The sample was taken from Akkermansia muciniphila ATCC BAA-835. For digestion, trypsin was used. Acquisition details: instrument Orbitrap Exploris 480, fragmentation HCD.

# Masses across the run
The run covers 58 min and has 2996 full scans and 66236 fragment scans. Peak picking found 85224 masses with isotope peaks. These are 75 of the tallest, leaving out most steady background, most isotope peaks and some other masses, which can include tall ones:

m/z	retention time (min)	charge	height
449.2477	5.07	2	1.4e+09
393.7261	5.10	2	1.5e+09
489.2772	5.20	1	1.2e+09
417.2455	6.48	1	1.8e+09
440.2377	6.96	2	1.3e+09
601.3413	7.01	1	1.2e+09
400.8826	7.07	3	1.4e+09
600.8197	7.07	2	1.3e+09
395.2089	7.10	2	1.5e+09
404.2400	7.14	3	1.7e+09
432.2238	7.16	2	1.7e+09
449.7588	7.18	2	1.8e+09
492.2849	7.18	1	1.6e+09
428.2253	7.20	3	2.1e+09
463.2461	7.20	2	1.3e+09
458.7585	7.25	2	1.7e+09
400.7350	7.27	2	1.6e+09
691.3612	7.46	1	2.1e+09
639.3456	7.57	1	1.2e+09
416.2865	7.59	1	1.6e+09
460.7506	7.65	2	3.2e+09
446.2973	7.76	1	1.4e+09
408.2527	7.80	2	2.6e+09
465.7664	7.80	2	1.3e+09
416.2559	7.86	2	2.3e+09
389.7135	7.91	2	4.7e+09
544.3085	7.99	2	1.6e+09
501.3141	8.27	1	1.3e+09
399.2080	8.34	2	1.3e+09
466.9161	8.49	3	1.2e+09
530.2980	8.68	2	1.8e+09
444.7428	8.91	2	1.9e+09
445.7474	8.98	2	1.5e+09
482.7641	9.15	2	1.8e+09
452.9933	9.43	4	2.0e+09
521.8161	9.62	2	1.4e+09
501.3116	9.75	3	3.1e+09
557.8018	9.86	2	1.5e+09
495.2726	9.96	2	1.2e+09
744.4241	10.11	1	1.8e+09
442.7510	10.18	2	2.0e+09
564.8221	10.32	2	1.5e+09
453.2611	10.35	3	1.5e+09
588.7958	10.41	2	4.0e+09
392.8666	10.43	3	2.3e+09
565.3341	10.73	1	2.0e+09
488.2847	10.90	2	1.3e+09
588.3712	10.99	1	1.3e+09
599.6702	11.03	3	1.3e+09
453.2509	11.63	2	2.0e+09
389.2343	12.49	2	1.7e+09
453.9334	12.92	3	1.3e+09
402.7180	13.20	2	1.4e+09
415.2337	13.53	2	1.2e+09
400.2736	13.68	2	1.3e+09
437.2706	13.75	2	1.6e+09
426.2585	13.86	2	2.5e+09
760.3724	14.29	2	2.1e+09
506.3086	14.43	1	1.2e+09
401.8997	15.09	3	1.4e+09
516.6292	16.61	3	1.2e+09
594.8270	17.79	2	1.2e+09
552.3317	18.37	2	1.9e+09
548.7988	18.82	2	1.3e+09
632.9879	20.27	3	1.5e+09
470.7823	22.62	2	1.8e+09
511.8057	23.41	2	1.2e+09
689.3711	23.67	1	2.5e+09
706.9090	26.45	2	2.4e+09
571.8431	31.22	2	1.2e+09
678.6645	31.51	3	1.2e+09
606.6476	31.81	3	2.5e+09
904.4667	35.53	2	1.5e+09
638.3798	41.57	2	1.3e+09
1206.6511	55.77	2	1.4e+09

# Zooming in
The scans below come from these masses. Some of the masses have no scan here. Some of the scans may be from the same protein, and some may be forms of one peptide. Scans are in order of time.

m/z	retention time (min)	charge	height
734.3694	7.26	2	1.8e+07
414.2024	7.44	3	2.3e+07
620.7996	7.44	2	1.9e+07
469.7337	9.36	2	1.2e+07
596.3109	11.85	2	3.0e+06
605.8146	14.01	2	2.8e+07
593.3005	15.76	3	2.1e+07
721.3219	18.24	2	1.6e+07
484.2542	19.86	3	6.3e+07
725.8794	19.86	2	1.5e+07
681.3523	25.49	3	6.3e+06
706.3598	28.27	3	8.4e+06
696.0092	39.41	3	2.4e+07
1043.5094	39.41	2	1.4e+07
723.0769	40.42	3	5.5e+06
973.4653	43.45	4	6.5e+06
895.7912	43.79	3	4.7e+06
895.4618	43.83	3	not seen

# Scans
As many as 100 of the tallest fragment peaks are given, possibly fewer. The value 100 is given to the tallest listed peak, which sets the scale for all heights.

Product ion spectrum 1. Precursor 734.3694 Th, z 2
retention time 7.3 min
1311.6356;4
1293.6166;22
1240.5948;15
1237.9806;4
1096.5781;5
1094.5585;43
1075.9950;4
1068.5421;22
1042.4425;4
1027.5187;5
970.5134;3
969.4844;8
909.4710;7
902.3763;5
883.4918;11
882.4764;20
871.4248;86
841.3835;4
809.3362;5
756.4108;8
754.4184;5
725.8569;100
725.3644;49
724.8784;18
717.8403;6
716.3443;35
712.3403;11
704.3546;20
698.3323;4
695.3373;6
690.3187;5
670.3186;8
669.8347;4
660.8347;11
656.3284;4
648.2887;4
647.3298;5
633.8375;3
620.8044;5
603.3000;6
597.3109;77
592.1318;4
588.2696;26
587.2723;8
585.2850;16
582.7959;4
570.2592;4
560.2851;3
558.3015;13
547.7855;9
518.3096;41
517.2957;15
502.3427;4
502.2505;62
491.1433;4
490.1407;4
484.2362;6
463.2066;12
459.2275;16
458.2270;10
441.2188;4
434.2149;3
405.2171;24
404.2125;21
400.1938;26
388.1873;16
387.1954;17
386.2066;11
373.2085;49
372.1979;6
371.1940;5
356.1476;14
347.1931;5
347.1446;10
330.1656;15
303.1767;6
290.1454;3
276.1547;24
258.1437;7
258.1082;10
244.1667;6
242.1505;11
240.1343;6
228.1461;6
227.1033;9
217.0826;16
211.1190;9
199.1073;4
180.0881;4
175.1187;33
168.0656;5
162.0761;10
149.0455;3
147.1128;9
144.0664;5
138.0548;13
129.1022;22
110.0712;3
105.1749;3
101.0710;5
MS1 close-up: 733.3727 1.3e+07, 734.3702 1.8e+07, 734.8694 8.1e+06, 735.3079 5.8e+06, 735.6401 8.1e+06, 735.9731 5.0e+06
Putative peptide: ARGDVKEDVGHER
Probability: 0.99
Source protein: Phosphomethylpyrimidine synthase (thiC, B2UN46)
Ions assigned:
- H immonium, 110.0712
- y1, 175.1187
- b2-NH3, 211.1190
- b2, 228.1461
- a4, 372.1979
- b4, 400.1938
- y3, 441.2188
- b11(2+), 582.7959
- y5, 597.3109
- y11(2+), 620.8044
- y6, 712.3403
- precursor-H2O(2+), 725.3644
- precursor-NH3(2+), 725.8569
- b7, 756.4108
- y7, 841.3835
- b8, 871.4248
- y8, 969.4844
- b9, 970.5134
- b10, 1027.5187
- y9, 1068.5421
- y11, 1240.5948
- b12, 1293.6166

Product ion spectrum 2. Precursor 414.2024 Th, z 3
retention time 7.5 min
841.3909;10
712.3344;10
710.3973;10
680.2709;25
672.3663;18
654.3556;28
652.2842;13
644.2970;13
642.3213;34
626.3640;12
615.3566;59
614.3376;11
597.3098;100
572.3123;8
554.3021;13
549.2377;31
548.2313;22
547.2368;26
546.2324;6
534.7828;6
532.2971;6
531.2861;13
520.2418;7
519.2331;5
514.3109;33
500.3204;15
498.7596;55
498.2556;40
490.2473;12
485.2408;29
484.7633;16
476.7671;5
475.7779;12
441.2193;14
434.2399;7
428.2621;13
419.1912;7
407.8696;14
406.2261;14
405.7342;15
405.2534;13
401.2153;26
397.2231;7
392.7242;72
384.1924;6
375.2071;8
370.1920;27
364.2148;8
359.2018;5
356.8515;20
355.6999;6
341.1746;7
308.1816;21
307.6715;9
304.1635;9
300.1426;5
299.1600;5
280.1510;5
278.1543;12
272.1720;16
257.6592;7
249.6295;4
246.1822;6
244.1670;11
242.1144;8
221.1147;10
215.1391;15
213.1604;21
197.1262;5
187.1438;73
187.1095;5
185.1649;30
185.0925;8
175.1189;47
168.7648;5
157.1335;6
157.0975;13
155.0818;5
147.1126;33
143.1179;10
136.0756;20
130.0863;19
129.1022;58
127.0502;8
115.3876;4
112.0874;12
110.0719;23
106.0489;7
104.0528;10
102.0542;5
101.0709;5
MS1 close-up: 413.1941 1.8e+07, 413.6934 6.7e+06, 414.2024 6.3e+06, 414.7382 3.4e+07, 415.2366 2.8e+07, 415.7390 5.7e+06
Relative to scan 1, the neutral mass is about 227.14 Da lighter. Recurring here: that scan's y1, y3, y5, y6 and y7. Shifted by that mass: that scan's b8 to 644.2970 (b6 here).
Putative peptide: GDVKEDVGHER
Probability: 0.99
Source protein: Phosphomethylpyrimidine synthase (thiC, B2UN46)
Ions assigned:
- E immonium, 102.0542
- H immonium, 110.0719
- R-NH3 immonium, 112.0874
- y1, 175.1189
- y3(2+), 221.1147
- y4(2+), 249.6295
- y5(2+), 299.1600
- y2, 304.1635
- y9(3+), 356.8515
- y3, 441.2193
- y8(2+), 485.2408
- y9(2+), 534.7828
- y5, 597.3098
- b6, 644.2970
- y6, 712.3344
- y7, 841.3909
Probable co-eluting peptide: TIGRPER/2 at m/z 414.74, with b2 215.1391, y3 401.2153, b4 428.2621, y5 614.3376, b6 654.3556

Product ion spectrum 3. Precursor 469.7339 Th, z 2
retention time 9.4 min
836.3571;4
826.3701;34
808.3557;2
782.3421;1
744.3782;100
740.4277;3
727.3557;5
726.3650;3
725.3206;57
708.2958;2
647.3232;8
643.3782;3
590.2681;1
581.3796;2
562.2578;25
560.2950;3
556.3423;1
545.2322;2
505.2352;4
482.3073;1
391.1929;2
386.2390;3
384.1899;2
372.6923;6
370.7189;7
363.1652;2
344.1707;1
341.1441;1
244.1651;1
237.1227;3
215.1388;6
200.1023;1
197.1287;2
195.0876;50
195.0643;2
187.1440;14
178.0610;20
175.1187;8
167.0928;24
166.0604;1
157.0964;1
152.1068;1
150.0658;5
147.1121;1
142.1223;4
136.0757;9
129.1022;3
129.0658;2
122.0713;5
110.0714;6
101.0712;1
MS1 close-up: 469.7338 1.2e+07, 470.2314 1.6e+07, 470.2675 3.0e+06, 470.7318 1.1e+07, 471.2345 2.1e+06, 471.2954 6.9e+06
Putative peptide: GHPSAQWR
Probability: 0.99
Source protein: Phosphomethylpyrimidine synthase (thiC, B2UN46)
Ions assigned:
- Q immonium, 101.0712
- H immonium, 110.0714
- a2, 167.0928
- y1, 175.1187
- b2, 195.0876
- y2-NH3, 344.1707
- y6(2+), 372.6923
- y4, 560.2950
- y5, 647.3232
- y6-H2O, 726.3650
- y6-NH3, 727.3557
- y6, 744.3782
Probable co-eluting peptide: GAAPSAVPAAK/2 at m/z 470.27, with b2 129.0658, y1 147.1121, b3 200.1023, b5 384.1899, y4 386.2390, y6 556.3423, y7 643.3782, y8 740.4277

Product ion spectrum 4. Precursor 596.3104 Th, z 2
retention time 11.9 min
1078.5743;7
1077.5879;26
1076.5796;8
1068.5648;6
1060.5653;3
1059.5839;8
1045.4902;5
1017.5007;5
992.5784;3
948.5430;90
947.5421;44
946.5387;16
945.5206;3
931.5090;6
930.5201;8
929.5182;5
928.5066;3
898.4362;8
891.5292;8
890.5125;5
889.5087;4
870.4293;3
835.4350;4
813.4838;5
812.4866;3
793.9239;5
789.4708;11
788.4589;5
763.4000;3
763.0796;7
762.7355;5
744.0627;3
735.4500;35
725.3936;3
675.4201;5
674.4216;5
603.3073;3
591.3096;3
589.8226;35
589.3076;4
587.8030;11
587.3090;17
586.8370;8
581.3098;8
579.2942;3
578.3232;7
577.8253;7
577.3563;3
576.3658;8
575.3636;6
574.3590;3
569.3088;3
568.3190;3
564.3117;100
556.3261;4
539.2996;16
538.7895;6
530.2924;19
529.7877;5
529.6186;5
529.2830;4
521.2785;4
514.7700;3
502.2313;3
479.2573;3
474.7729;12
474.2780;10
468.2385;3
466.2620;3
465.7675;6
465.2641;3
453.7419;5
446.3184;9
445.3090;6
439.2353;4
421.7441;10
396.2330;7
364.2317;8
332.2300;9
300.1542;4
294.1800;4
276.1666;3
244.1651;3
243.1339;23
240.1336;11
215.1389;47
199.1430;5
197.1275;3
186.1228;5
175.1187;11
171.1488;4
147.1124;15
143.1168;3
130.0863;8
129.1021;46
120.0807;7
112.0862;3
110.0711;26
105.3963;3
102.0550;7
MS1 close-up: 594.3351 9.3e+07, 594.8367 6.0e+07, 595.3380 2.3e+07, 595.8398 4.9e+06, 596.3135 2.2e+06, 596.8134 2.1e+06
Putative peptide: unknown

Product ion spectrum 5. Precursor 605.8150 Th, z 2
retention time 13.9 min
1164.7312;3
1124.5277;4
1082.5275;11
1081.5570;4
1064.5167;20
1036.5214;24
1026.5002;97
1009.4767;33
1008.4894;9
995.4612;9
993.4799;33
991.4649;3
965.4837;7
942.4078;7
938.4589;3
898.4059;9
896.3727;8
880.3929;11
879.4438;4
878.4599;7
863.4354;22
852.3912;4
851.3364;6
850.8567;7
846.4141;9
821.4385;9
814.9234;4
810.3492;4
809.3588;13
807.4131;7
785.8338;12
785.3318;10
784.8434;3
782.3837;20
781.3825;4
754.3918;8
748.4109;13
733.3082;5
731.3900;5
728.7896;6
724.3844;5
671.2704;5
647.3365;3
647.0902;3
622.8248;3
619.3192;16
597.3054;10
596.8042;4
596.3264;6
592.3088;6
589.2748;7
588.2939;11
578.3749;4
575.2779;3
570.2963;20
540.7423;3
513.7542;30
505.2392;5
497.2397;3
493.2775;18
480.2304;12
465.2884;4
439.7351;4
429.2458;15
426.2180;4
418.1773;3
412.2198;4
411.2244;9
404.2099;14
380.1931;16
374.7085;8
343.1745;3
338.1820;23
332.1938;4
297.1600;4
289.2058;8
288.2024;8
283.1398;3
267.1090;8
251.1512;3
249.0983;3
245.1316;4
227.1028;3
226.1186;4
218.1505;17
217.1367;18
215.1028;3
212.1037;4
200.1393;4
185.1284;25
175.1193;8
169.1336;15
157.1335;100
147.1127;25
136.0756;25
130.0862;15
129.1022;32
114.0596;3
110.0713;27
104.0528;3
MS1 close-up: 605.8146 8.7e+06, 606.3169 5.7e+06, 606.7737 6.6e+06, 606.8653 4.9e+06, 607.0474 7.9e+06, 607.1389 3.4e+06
Putative peptide: AIYDRYPNAK
Probability: 0.99
Source protein: Phosphomethylpyrimidine synthase (thiC, B2UN46)
Ions assigned:
- y1-H2O, 129.1022
- y1-NH3, 130.0862
- Y immonium, 136.0756
- y1, 147.1127
- a2, 157.1335
- b2, 185.1284
- y2-H2O, 200.1393
- internal PN, 212.1037
- y2, 218.1505
- internal PNA, 283.1398
- y3, 332.1938
- y6(2+), 374.7085
- y4-NH3, 412.2198
- y4, 429.2458
- b8(2+), 497.2397
- y8-NH3(2+), 505.2392
- y8(2+), 513.7542
- y9(2+), 570.2963
- y5-NH3, 575.2779
- y5, 592.3088
- precursor-H2O(2+), 596.8042
- precursor-NH3(2+), 597.3054
- b5, 619.3192
- y6-NH3, 731.3900
- y6, 748.4109
- a6, 754.3918
- b6, 782.3837
- y7-NH3, 846.4141
- y7, 863.4354
- b7, 879.4438
- a8, 965.4837
- b8, 993.4799
- y8-H2O, 1008.4894
- y8-NH3, 1009.4767
- y8, 1026.5002
- a9, 1036.5214
- b9, 1064.5167

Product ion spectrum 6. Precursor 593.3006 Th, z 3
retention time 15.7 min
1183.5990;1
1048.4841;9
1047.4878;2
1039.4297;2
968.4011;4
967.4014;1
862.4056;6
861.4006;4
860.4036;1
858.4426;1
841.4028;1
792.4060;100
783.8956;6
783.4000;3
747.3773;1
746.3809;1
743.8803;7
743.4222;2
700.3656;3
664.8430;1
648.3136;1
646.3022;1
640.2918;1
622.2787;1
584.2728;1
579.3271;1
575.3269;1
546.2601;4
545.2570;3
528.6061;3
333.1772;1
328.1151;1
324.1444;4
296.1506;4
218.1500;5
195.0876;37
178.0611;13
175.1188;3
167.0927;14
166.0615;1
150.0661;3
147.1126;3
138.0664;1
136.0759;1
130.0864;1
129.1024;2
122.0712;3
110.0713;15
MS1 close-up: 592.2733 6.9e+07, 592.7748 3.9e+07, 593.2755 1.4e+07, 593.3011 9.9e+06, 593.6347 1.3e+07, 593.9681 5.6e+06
Compared with scan 3, this peptide measures about 839.43 Da heavier. Recurring here: that scan's b2 and y1. Moved by the same mass, divided by the ion's charge: that scan's y6(2+) to 792.4060 (y14(2+) here).
Putative peptide: GHPSAQWRDNALAQAR
Probability: 0.90
Source protein: Phosphomethylpyrimidine synthase (thiC, B2UN46)
Ions assigned:
- H immonium, 110.0713
- a2, 167.0927
- y1, 175.1188
- b2, 195.0876
- y14(3+), 528.6061
- y11(2+), 664.8430
- y12(2+), 700.3656
- y7, 743.4222
- y13(2+), 743.8803
- y14-H2O(2+), 783.4000
- y14-NH3(2+), 783.8956
- y14(2+), 792.4060
- y8, 858.4426
- y10-NH3, 1183.5990
Probable co-eluting peptide: HWDVTPDDAK/2 at m/z 592.27, with y1 147.1126, y2 218.1500, b2 324.1444, y3 333.1772, y5 545.2570, y6 646.3022, y8 860.4036

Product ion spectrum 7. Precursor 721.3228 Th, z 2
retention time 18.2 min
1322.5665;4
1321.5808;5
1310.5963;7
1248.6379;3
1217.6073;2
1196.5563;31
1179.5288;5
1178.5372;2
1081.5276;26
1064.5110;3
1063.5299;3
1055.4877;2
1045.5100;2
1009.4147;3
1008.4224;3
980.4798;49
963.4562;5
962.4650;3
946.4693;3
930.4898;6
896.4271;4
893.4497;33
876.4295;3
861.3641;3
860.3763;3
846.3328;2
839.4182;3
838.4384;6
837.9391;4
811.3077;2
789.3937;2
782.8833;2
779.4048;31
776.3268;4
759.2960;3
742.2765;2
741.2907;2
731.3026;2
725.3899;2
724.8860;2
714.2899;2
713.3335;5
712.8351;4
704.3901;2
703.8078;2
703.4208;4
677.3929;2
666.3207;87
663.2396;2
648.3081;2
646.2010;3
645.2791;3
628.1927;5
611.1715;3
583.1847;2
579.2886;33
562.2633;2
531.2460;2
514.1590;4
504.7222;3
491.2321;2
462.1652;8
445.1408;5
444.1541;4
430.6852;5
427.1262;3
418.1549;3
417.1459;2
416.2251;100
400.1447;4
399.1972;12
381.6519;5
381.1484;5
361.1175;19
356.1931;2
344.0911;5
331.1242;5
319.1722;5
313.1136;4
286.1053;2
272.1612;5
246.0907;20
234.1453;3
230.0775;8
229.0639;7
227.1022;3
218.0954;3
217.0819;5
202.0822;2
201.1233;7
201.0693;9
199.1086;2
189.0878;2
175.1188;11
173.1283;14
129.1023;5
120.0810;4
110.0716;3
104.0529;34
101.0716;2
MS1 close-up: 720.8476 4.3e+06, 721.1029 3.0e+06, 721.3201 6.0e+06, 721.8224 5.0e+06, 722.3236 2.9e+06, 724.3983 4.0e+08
Putative peptide: MNDTSNLSYPGSR
Probability: 0.99
Source protein: Phosphomethylpyrimidine synthase (thiC, B2UN46)
Ions assigned:
- M immonium, 104.0529
- internal LS-CO, 173.1283
- y1, 175.1188
- internal TS, 189.0878
- internal LS, 201.1233
- internal SN, 202.0822
- internal DT, 217.0819
- a2, 218.0954
- b2-NH3, 229.0639
- internal ND, 230.0775
- b2, 246.0907
- internal NDT-H2O, 313.1136
- y3, 319.1722
- internal NDT, 331.1242
- b3-NH3, 344.0911
- b3, 361.1175
- y4-NH3, 399.1972
- y4, 416.2251
- internal NDTS, 418.1549
- b4-H2O, 444.1541
- b4-NH3, 445.1408
- b4, 462.1652
- y5-NH3, 562.2633
- y5, 579.2886
- y6-H2O, 648.3081
- b6, 663.2396
- y6, 666.3207
- b7-NH3, 759.2960
- b7, 776.3268
- y7, 779.4048
- b8-NH3, 846.3328
- y8-NH3, 876.4295
- y8, 893.4497
- y9-H2O, 962.4650
- y9-NH3, 963.4562
- y9, 980.4798
- y10, 1081.5276
- y11-H2O, 1178.5372
- y11-NH3, 1179.5288
- y11, 1196.5563
- y12, 1310.5963

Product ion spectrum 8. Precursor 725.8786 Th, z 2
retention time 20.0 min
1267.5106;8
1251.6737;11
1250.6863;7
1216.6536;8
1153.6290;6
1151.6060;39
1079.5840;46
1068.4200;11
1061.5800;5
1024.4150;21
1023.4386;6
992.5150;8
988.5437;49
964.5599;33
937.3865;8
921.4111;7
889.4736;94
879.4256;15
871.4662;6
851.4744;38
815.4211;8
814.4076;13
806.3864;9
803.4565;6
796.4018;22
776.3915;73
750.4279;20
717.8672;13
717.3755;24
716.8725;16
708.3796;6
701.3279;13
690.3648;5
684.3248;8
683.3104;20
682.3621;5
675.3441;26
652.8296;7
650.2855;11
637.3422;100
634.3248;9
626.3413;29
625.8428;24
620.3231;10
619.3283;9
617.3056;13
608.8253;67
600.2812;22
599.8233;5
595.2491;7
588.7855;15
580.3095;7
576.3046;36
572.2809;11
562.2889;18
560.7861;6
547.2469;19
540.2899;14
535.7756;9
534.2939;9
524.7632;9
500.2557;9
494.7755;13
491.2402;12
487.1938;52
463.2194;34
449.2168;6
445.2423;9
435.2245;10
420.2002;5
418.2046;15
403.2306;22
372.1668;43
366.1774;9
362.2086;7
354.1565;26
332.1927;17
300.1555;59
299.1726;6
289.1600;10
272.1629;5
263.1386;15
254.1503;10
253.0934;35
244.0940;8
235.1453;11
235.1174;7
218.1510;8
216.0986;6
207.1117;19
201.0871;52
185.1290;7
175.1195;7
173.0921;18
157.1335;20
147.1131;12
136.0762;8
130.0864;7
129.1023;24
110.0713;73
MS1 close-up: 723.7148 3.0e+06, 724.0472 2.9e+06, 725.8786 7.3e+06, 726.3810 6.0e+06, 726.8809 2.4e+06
Putative peptide: SFHDLTLPHANAK
Probability: 0.99
Source protein: Phosphomethylpyrimidine synthase (thiC, B2UN46)
Ions assigned:
- H immonium, 110.0713
- y1-H2O, 129.1023
- y1-NH3, 130.0864
- y1, 147.1131
- a2, 207.1117
- y2, 218.1510
- internal PH, 235.1174
- internal HD, 253.0934
- y3, 332.1927
- b3-H2O, 354.1565
- internal HDL, 366.1774
- b3, 372.1668
- y4, 403.2306
- internal PHAN, 420.2002
- b4, 487.1938
- internal PHANA, 491.2402
- b9(2+), 524.7632
- y5, 540.2899
- a5, 572.2809
- y11-H2O(2+), 599.8233
- b5, 600.2812
- y11(2+), 608.8253
- b11(2+), 617.3056
- y6-NH3, 620.3231
- y6, 637.3422
- b12(2+), 652.8296
- y12(2+), 682.3621
- b6-H2O, 683.3104
- b6, 701.3279
- precursor-H2O(2+), 716.8725
- precursor-H2O(2+) isotope, 717.3755
- y7, 750.4279
- b7-H2O, 796.4018
- b7, 814.4076
- y8, 851.4744
- y9, 964.5599
- y10-H2O, 1061.5800
- y10, 1079.5840
- y11, 1216.6536
Probable co-eluting peptide: AEVYVLTKEEGGR/2 at m/z 725.88, with y1 175.1195, b2 201.0871, y3 289.1600, b3 300.1555, y4 418.2046, b4 463.2194, y5 547.2469, b5 562.2889, y6 675.3441, y7 776.3915, y8 889.4736, y9 988.5437, y10 1151.6060

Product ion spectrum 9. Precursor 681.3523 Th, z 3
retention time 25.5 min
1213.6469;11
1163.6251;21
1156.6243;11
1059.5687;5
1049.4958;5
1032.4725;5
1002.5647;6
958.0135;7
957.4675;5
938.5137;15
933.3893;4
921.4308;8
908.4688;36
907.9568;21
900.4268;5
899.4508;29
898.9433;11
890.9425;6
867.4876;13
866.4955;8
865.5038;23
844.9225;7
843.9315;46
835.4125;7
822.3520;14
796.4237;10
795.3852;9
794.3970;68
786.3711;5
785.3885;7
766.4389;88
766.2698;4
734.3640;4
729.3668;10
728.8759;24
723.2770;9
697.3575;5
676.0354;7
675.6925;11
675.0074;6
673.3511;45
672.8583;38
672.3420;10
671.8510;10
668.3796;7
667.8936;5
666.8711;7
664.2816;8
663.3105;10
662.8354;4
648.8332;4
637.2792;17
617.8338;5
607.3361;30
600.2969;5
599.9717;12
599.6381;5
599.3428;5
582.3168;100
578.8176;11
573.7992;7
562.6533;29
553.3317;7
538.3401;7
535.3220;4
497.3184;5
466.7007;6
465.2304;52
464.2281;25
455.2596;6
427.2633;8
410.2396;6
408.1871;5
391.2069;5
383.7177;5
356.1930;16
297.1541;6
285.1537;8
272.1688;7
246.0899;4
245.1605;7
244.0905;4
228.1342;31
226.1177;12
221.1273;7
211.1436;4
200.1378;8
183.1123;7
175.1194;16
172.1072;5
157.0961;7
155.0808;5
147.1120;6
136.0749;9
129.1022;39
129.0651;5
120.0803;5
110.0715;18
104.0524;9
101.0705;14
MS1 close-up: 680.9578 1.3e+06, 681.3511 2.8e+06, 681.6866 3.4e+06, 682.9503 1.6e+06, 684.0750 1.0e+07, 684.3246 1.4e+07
Putative peptide: AGVQVMNEGPGHVPMHLIR
Probability: 0.99
Source protein: Phosphomethylpyrimidine synthase (thiC, B2UN46)
Ions assigned:
- a2, 101.0705
- M immonium, 104.0524
- H immonium, 110.0715
- b2, 129.0651
- y1, 175.1194
- a3, 200.1378
- b3, 228.1342
- internal GVQ, 285.1537
- b4, 356.1930
- y6(2+), 383.7177
- internal PGHV, 391.2069
- a5, 427.2633
- b5, 455.2596
- y4, 538.3401
- y10(2+), 578.8176
- y11(2+), 607.3361
- y12(2+), 671.8510
- y13(2+), 728.8759
- y6, 766.4389
- y14-H2O(2+), 785.3885
- y14(2+), 794.3970
- y15-NH3(2+), 835.4125
- y15(2+), 843.9315
- y7, 865.5038
- y16-H2O(2+), 898.9433
- y16-NH3(2+), 899.4508
- y16(2+), 907.9568
- y8, 1002.5647
- y9, 1059.5687
- y10, 1156.6243
- y11, 1213.6469

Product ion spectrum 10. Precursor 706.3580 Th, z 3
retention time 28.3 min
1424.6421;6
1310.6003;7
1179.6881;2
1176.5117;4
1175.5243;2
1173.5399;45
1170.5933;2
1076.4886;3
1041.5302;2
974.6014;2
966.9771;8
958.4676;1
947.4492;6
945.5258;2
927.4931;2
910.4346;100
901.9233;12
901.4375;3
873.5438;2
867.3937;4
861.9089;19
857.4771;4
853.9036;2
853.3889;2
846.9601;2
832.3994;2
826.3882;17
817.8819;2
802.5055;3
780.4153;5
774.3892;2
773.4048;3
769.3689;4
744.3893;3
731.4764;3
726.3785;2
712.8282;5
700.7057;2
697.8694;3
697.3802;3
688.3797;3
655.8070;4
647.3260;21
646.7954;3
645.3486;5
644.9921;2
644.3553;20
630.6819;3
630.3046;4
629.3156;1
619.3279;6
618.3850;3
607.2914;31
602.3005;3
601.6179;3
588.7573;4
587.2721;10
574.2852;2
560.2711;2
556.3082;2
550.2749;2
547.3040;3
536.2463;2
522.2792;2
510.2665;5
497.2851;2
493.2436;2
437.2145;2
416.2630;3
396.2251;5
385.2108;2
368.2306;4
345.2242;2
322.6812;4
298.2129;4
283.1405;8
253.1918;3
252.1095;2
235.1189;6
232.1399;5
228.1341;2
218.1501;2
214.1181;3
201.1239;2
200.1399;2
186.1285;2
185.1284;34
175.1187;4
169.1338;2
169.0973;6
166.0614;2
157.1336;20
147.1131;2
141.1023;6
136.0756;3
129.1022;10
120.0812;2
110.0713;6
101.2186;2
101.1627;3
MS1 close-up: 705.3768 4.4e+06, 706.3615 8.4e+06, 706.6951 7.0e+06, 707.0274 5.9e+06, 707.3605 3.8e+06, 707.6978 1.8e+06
Putative peptide: ALIPANINHPEC(pam)EPMAIGR
Probability: 0.90
Source protein: Phosphomethylpyrimidine synthase (thiC, B2UN46)
Ions assigned:
- H immonium, 110.0713
- internal PA-CO, 141.1023
- a2, 157.1336
- internal PA, 169.0973
- y1, 175.1187
- b2, 185.1284
- internal NI-CO, 200.1399
- internal NI, 228.1341
- y2, 232.1399
- internal HP, 235.1189
- internal NH, 252.1095
- internal PAN, 283.1405
- b3, 298.2129
- y6(2+), 322.6812
- y3, 345.2242
- internal IPAN, 396.2251
- y4, 416.2630
- internal PANIN, 510.2665
- y5, 547.3040
- y10(2+), 587.2721
- y16(3+), 607.2914
- y6, 644.3553
- y11-H2O(2+), 646.7954
- internal PANINH, 647.3260
- y11(2+), 655.8070
- y12(2+), 712.8282
- y13(2+), 769.3689
- y7, 773.4048
- y14-NH3(2+), 817.8819
- y14(2+), 826.3882
- y15-NH3(2+), 853.3889
- y15(2+), 861.9089
- y16-H2O(2+), 901.4375
- y16-NH3(2+), 901.9233
- y16(2+), 910.4346
- y8, 947.4492
- y17-NH3(2+), 958.4676
- y17(2+), 966.9771
- y9, 1076.4886
- y10, 1173.5399
- y11, 1310.6003
- y12, 1424.6421

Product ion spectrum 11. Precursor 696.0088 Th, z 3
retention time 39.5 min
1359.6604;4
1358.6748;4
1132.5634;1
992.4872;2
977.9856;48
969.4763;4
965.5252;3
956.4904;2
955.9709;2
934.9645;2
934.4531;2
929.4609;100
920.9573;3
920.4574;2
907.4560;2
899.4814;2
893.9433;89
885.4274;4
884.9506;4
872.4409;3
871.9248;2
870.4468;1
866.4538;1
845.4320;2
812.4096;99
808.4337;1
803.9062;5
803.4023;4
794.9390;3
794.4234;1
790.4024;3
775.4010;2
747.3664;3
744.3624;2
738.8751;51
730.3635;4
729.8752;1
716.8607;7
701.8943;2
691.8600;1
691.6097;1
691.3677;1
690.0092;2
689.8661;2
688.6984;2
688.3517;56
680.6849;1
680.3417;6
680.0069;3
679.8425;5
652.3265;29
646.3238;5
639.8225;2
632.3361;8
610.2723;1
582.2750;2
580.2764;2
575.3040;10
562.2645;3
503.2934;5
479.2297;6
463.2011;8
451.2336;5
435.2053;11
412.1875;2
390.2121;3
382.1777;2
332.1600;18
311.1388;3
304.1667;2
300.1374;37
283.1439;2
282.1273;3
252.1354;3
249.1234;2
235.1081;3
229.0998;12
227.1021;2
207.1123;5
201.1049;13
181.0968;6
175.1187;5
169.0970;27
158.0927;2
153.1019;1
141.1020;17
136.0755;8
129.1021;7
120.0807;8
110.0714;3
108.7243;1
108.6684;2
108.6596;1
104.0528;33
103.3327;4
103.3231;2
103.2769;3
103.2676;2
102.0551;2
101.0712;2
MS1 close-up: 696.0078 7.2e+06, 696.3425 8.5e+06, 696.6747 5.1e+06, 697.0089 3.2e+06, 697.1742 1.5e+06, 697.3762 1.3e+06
Putative peptide: MPAYFTPEFVRDEIASGR
Probability: 0.99
Source protein: Phosphomethylpyrimidine synthase (thiC, B2UN46)
Ions assigned:
- E immonium, 102.0551
- M immonium, 104.0528
- F immonium, 120.0807
- Y immonium, 136.0755
- internal PA-CO, 141.1020
- y1-NH3, 158.0927
- internal PA, 169.0970
- y1, 175.1187
- a2, 201.1049
- internal AY-CO, 207.1123
- internal PE, 227.1021
- b2, 229.0998
- internal AY, 235.1081
- internal FT, 249.1234
- b3-H2O, 282.1273
- internal YF-CO, 283.1439
- b3, 300.1374
- internal YF, 311.1388
- internal PAY, 332.1600
- internal AYF, 382.1777
- y4, 390.2121
- internal YFT, 412.1875
- a4, 435.2053
- b4, 463.2011
- internal PAYF, 479.2297
- y5, 503.2934
- y10(2+), 575.3040
- internal PAYFT, 580.2764
- a5, 582.2750
- b5, 610.2723
- y6, 632.3361
- y11(2+), 639.8225
- y17(3+), 652.3265
- y12-NH3(2+), 679.8425
- y12-NH3(2+) isotope, 680.3417
- y12(2+), 688.3517
- precursor-H2O(3+), 690.0092
- y13-H2O(2+), 729.8752
- y13-NH3(2+), 730.3635
- y13(2+), 738.8751
- internal PEFVRD, 744.3624
- y7, 747.3664
- y14-H2O(2+), 803.4023
- y14-H2O(2+) isotope, 803.9062
- y14(2+), 812.4096
- y15-NH3(2+), 885.4274
- y15(2+), 893.9433
- y16-H2O(2+), 920.4574
- y16-H2O(2+) isotope, 920.9573
- y16(2+), 929.4609
- y17-NH3(2+), 969.4763
- y17(2+), 977.9856
- y12-NH3, 1358.6748

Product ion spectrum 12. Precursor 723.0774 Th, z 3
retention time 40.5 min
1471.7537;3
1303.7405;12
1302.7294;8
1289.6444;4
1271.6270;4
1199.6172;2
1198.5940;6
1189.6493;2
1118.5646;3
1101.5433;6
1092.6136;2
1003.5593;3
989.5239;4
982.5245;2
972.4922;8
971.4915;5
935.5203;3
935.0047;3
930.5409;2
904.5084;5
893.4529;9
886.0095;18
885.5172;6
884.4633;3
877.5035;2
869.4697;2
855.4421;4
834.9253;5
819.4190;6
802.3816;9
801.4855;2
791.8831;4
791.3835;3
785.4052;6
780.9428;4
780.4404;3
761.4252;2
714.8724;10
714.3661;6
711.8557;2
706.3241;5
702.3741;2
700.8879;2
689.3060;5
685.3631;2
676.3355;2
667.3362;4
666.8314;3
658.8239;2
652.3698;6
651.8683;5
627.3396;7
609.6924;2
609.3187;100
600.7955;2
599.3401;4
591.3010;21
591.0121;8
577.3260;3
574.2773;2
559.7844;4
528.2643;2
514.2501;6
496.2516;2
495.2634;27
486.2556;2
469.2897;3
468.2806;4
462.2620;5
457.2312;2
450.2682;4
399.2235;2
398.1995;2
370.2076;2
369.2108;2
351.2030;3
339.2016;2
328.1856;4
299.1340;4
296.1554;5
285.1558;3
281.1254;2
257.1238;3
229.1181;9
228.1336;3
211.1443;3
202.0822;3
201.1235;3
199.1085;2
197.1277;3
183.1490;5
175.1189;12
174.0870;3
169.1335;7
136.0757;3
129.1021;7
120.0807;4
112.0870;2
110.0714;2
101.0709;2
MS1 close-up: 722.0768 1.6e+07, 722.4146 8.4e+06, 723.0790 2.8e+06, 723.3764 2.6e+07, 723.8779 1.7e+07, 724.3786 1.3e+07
Putative peptide: NSPVPIGTVPIYQALEKVGGK
Probability: 0.90
Source protein: Phosphomethylpyrimidine synthase (thiC, B2UN46)
Ions assigned:
- Q immonium, 101.0709
- y1-H2O, 129.1021
- Y immonium, 136.0757
- a2, 174.0870
- b2, 202.0822
- b3-H2O, 281.1254
- b3, 299.1340
- a4, 370.2076
- b4, 398.1995
- b5, 495.2634
- y6-H2O, 599.3401
- y12(2+), 651.8683
- y12(2+) isotope, 652.3698
- y15(2+), 780.4404
- y15(2+) isotope, 780.9428
- y8, 801.4855
- y17(2+), 885.5172
- b17(2+), 904.5084
- y10, 1092.6136
- y12, 1302.7294
- y12 isotope, 1303.7405
Probable co-eluting peptide: LDVEGILDEMRR/2 at m/z 723.38, with y1 175.1189, b2 229.1181, b3 328.1856, b4 457.2312, y3 462.2620, b5 514.2501, y4 591.3010, y6 819.4190, b8 855.4421, y8 989.5239, y9 1118.5646, b11 1271.6270

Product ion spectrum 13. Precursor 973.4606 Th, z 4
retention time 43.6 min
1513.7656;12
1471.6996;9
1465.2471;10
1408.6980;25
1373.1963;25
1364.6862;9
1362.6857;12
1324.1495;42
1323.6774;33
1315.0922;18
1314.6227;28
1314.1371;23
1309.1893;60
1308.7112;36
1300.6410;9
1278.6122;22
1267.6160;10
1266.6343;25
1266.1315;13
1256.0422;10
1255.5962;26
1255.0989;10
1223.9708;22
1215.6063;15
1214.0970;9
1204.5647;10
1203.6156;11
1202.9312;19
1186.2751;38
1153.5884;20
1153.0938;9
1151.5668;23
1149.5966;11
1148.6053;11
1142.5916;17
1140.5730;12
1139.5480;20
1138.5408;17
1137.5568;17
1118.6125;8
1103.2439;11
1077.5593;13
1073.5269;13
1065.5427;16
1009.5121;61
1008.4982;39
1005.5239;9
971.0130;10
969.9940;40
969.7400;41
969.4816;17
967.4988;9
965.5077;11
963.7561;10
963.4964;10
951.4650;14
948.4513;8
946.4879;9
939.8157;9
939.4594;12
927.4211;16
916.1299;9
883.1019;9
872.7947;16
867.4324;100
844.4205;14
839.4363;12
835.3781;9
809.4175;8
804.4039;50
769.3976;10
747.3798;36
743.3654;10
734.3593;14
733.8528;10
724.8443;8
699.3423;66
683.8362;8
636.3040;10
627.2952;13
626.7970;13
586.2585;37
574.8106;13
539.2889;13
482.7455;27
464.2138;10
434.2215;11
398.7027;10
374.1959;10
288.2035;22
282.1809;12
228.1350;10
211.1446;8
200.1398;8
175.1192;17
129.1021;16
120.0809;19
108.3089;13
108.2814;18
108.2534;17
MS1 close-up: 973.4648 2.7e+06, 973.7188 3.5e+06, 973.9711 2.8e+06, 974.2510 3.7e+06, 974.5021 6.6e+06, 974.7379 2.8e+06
Putative peptide: SRPDEAAEALETLTMMPRPSELEAQEGFGPSSMVAR
Probability: 0.60
Source protein: Phosphomethylpyrimidine synthase (thiC, B2UN46), if the peptide is right
Ions assigned:
- F immonium, 120.0809
- y1, 175.1192
- y7(2+), 374.1959
- b9(2+), 464.2138
- b12-H2O(2+), 626.7970
- b12-NH3(2+), 627.2952
- b13-NH3(2+), 683.8362
- b14-H2O(2+), 733.8528
- b14-NH3(2+), 734.3593
- y7, 747.3798
- y8, 804.4039
- b9, 927.4211
- y9, 951.4650
- y10, 1008.4982
- y21(2+), 1138.5408

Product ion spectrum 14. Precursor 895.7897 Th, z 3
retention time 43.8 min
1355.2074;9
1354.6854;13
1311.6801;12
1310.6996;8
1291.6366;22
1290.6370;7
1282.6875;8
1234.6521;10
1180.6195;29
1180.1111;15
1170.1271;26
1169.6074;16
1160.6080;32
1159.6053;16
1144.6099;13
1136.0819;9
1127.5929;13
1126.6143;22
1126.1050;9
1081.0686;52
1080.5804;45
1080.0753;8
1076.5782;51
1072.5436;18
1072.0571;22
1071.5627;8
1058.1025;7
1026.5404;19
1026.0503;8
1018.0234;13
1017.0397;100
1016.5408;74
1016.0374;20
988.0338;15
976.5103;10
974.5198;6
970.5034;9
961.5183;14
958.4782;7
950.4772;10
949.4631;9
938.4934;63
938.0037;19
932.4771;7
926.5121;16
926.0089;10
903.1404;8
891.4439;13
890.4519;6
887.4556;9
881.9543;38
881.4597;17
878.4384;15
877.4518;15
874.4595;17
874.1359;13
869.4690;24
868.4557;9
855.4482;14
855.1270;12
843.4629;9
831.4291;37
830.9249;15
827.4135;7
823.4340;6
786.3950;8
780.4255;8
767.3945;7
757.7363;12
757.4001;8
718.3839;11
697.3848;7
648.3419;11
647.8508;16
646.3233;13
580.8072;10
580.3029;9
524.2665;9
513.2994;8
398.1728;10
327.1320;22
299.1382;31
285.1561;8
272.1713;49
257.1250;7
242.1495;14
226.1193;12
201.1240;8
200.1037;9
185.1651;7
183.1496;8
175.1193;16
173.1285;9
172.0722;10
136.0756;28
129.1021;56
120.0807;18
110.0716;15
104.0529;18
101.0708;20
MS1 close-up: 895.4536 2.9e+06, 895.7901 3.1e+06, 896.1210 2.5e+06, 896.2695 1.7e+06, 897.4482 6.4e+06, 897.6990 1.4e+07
Putative peptide: YYAQQGVITPEMEFVAIREN(deam)LGR
Probability: 0.65
Source protein: Phosphomethylpyrimidine synthase (thiC, B2UN46), if the peptide is right
Ions assigned:
- Q immonium, 101.0708
- M immonium, 104.0529
- F immonium, 120.0807
- Y immonium, 136.0756
- y1, 175.1193
- a2, 299.1382
- b2, 327.1320
- b3, 398.1728
- y12(2+), 718.3839
- y14(2+), 831.4291
- y15(2+), 881.9543
- y16(2+), 938.4934
- y17(2+), 988.0338
- y18(2+), 1016.5408
- y18(2+) isotope, 1017.0397
- y19-H2O(2+), 1071.5627
- y19-NH3(2+), 1072.0571
- y19(2+), 1080.5804
- y20-NH3(2+), 1136.0819
- y20(2+), 1144.6099
- y21(2+), 1180.1111
- y21(2+) isotope, 1180.6195

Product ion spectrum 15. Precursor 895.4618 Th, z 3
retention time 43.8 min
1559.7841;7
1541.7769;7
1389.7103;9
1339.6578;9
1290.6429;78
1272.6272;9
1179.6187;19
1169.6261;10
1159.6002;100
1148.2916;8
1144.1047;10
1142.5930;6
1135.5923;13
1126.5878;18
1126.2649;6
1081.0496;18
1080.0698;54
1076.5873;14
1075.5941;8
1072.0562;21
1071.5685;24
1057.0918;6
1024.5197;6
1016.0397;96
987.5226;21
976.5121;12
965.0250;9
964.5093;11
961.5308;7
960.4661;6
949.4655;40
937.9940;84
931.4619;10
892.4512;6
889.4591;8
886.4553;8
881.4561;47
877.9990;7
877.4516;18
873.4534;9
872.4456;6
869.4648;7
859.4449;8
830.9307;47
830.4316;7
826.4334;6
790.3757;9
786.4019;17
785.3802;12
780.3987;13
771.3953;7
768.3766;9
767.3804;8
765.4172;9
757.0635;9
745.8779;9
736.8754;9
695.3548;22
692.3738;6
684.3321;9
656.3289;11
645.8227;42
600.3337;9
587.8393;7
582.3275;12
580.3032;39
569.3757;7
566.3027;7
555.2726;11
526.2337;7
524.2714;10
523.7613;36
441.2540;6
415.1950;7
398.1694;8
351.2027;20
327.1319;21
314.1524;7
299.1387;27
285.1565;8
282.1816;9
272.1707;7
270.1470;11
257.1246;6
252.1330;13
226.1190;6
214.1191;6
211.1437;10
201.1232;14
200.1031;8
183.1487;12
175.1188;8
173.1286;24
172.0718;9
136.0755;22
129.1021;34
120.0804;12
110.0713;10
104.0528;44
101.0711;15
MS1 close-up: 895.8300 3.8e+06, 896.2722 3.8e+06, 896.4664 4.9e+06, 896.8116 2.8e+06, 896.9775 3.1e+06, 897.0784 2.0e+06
Putative peptide: YYAQQGVITPEMEFVAIRENLGR
Probability: 0.90
Source protein: Phosphomethylpyrimidine synthase (thiC, B2UN46)
Ions assigned:
- Q immonium, 101.0711
- M immonium, 104.0528
- F immonium, 120.0804
- Y immonium, 136.0755
- y1, 175.1188
- internal QGV, 285.1565
- a2, 299.1387
- b2, 327.1319
- b3, 398.1694
- b4, 526.2337
- y10(2+), 587.8393
- y14(2+), 830.9307
- y15-H2O(2+), 872.4456
- y15(2+), 881.4561
- precursor-H2O(3+), 889.4591
- y16(2+), 937.9940
- y17(2+), 987.5226
- y18(2+), 1016.0397
- b9, 1024.5197
- y19-NH3(2+), 1071.5685
- y19(2+), 1080.0698
- y20-NH3(2+), 1135.5923
- y20(2+), 1144.1047
- y21(2+), 1179.6187

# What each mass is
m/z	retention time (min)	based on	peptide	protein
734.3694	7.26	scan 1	ARGDVKEDVGHER	thiC
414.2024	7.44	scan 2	GDVKEDVGHER	thiC
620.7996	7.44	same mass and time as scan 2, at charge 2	GDVKEDVGHER	thiC
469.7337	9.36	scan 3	GHPSAQWR	thiC
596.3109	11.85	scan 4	unknown	-
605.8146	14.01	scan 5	AIYDRYPNAK	thiC
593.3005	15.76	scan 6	GHPSAQWRDNALAQAR	thiC
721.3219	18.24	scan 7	MNDTSNLSYPGSR	thiC
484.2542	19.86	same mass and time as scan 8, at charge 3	SFHDLTLPHANAK	thiC
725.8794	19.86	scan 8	SFHDLTLPHANAK	thiC
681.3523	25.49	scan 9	AGVQVMNEGPGHVPMHLIR	thiC
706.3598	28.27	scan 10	ALIPANINHPEC(pam)EPMAIGR	thiC
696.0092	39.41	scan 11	MPAYFTPEFVRDEIASGR	thiC
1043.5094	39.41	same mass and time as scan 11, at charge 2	MPAYFTPEFVRDEIASGR	thiC
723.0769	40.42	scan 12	NSPVPIGTVPIYQALEKVGGK	thiC
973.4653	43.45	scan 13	SRPDEAAEALETLTMMPRPSELEAQEGFGPSSMVAR (uncertain)	thiC, if the peptide is right
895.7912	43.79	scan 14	YYAQQGVITPEMEFVAIREN(deam)LGR (uncertain)	thiC, if the peptide is right
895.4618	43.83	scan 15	YYAQQGVITPEMEFVAIRENLGR	thiC

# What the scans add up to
- Scans 1, 2, 3, 5, 6, 7, 8, 9, 10, 11, 12 and 15: 12 peptides of Phosphomethylpyrimidine synthase (thiC, B2UN46). These scans cover residues 1-13, 82-94, 108-130, 136-145, 198-234, 290-310, 430-448, 533-548 and 568-580 of its 607 residues. Scans 13 and 14 may belong here too.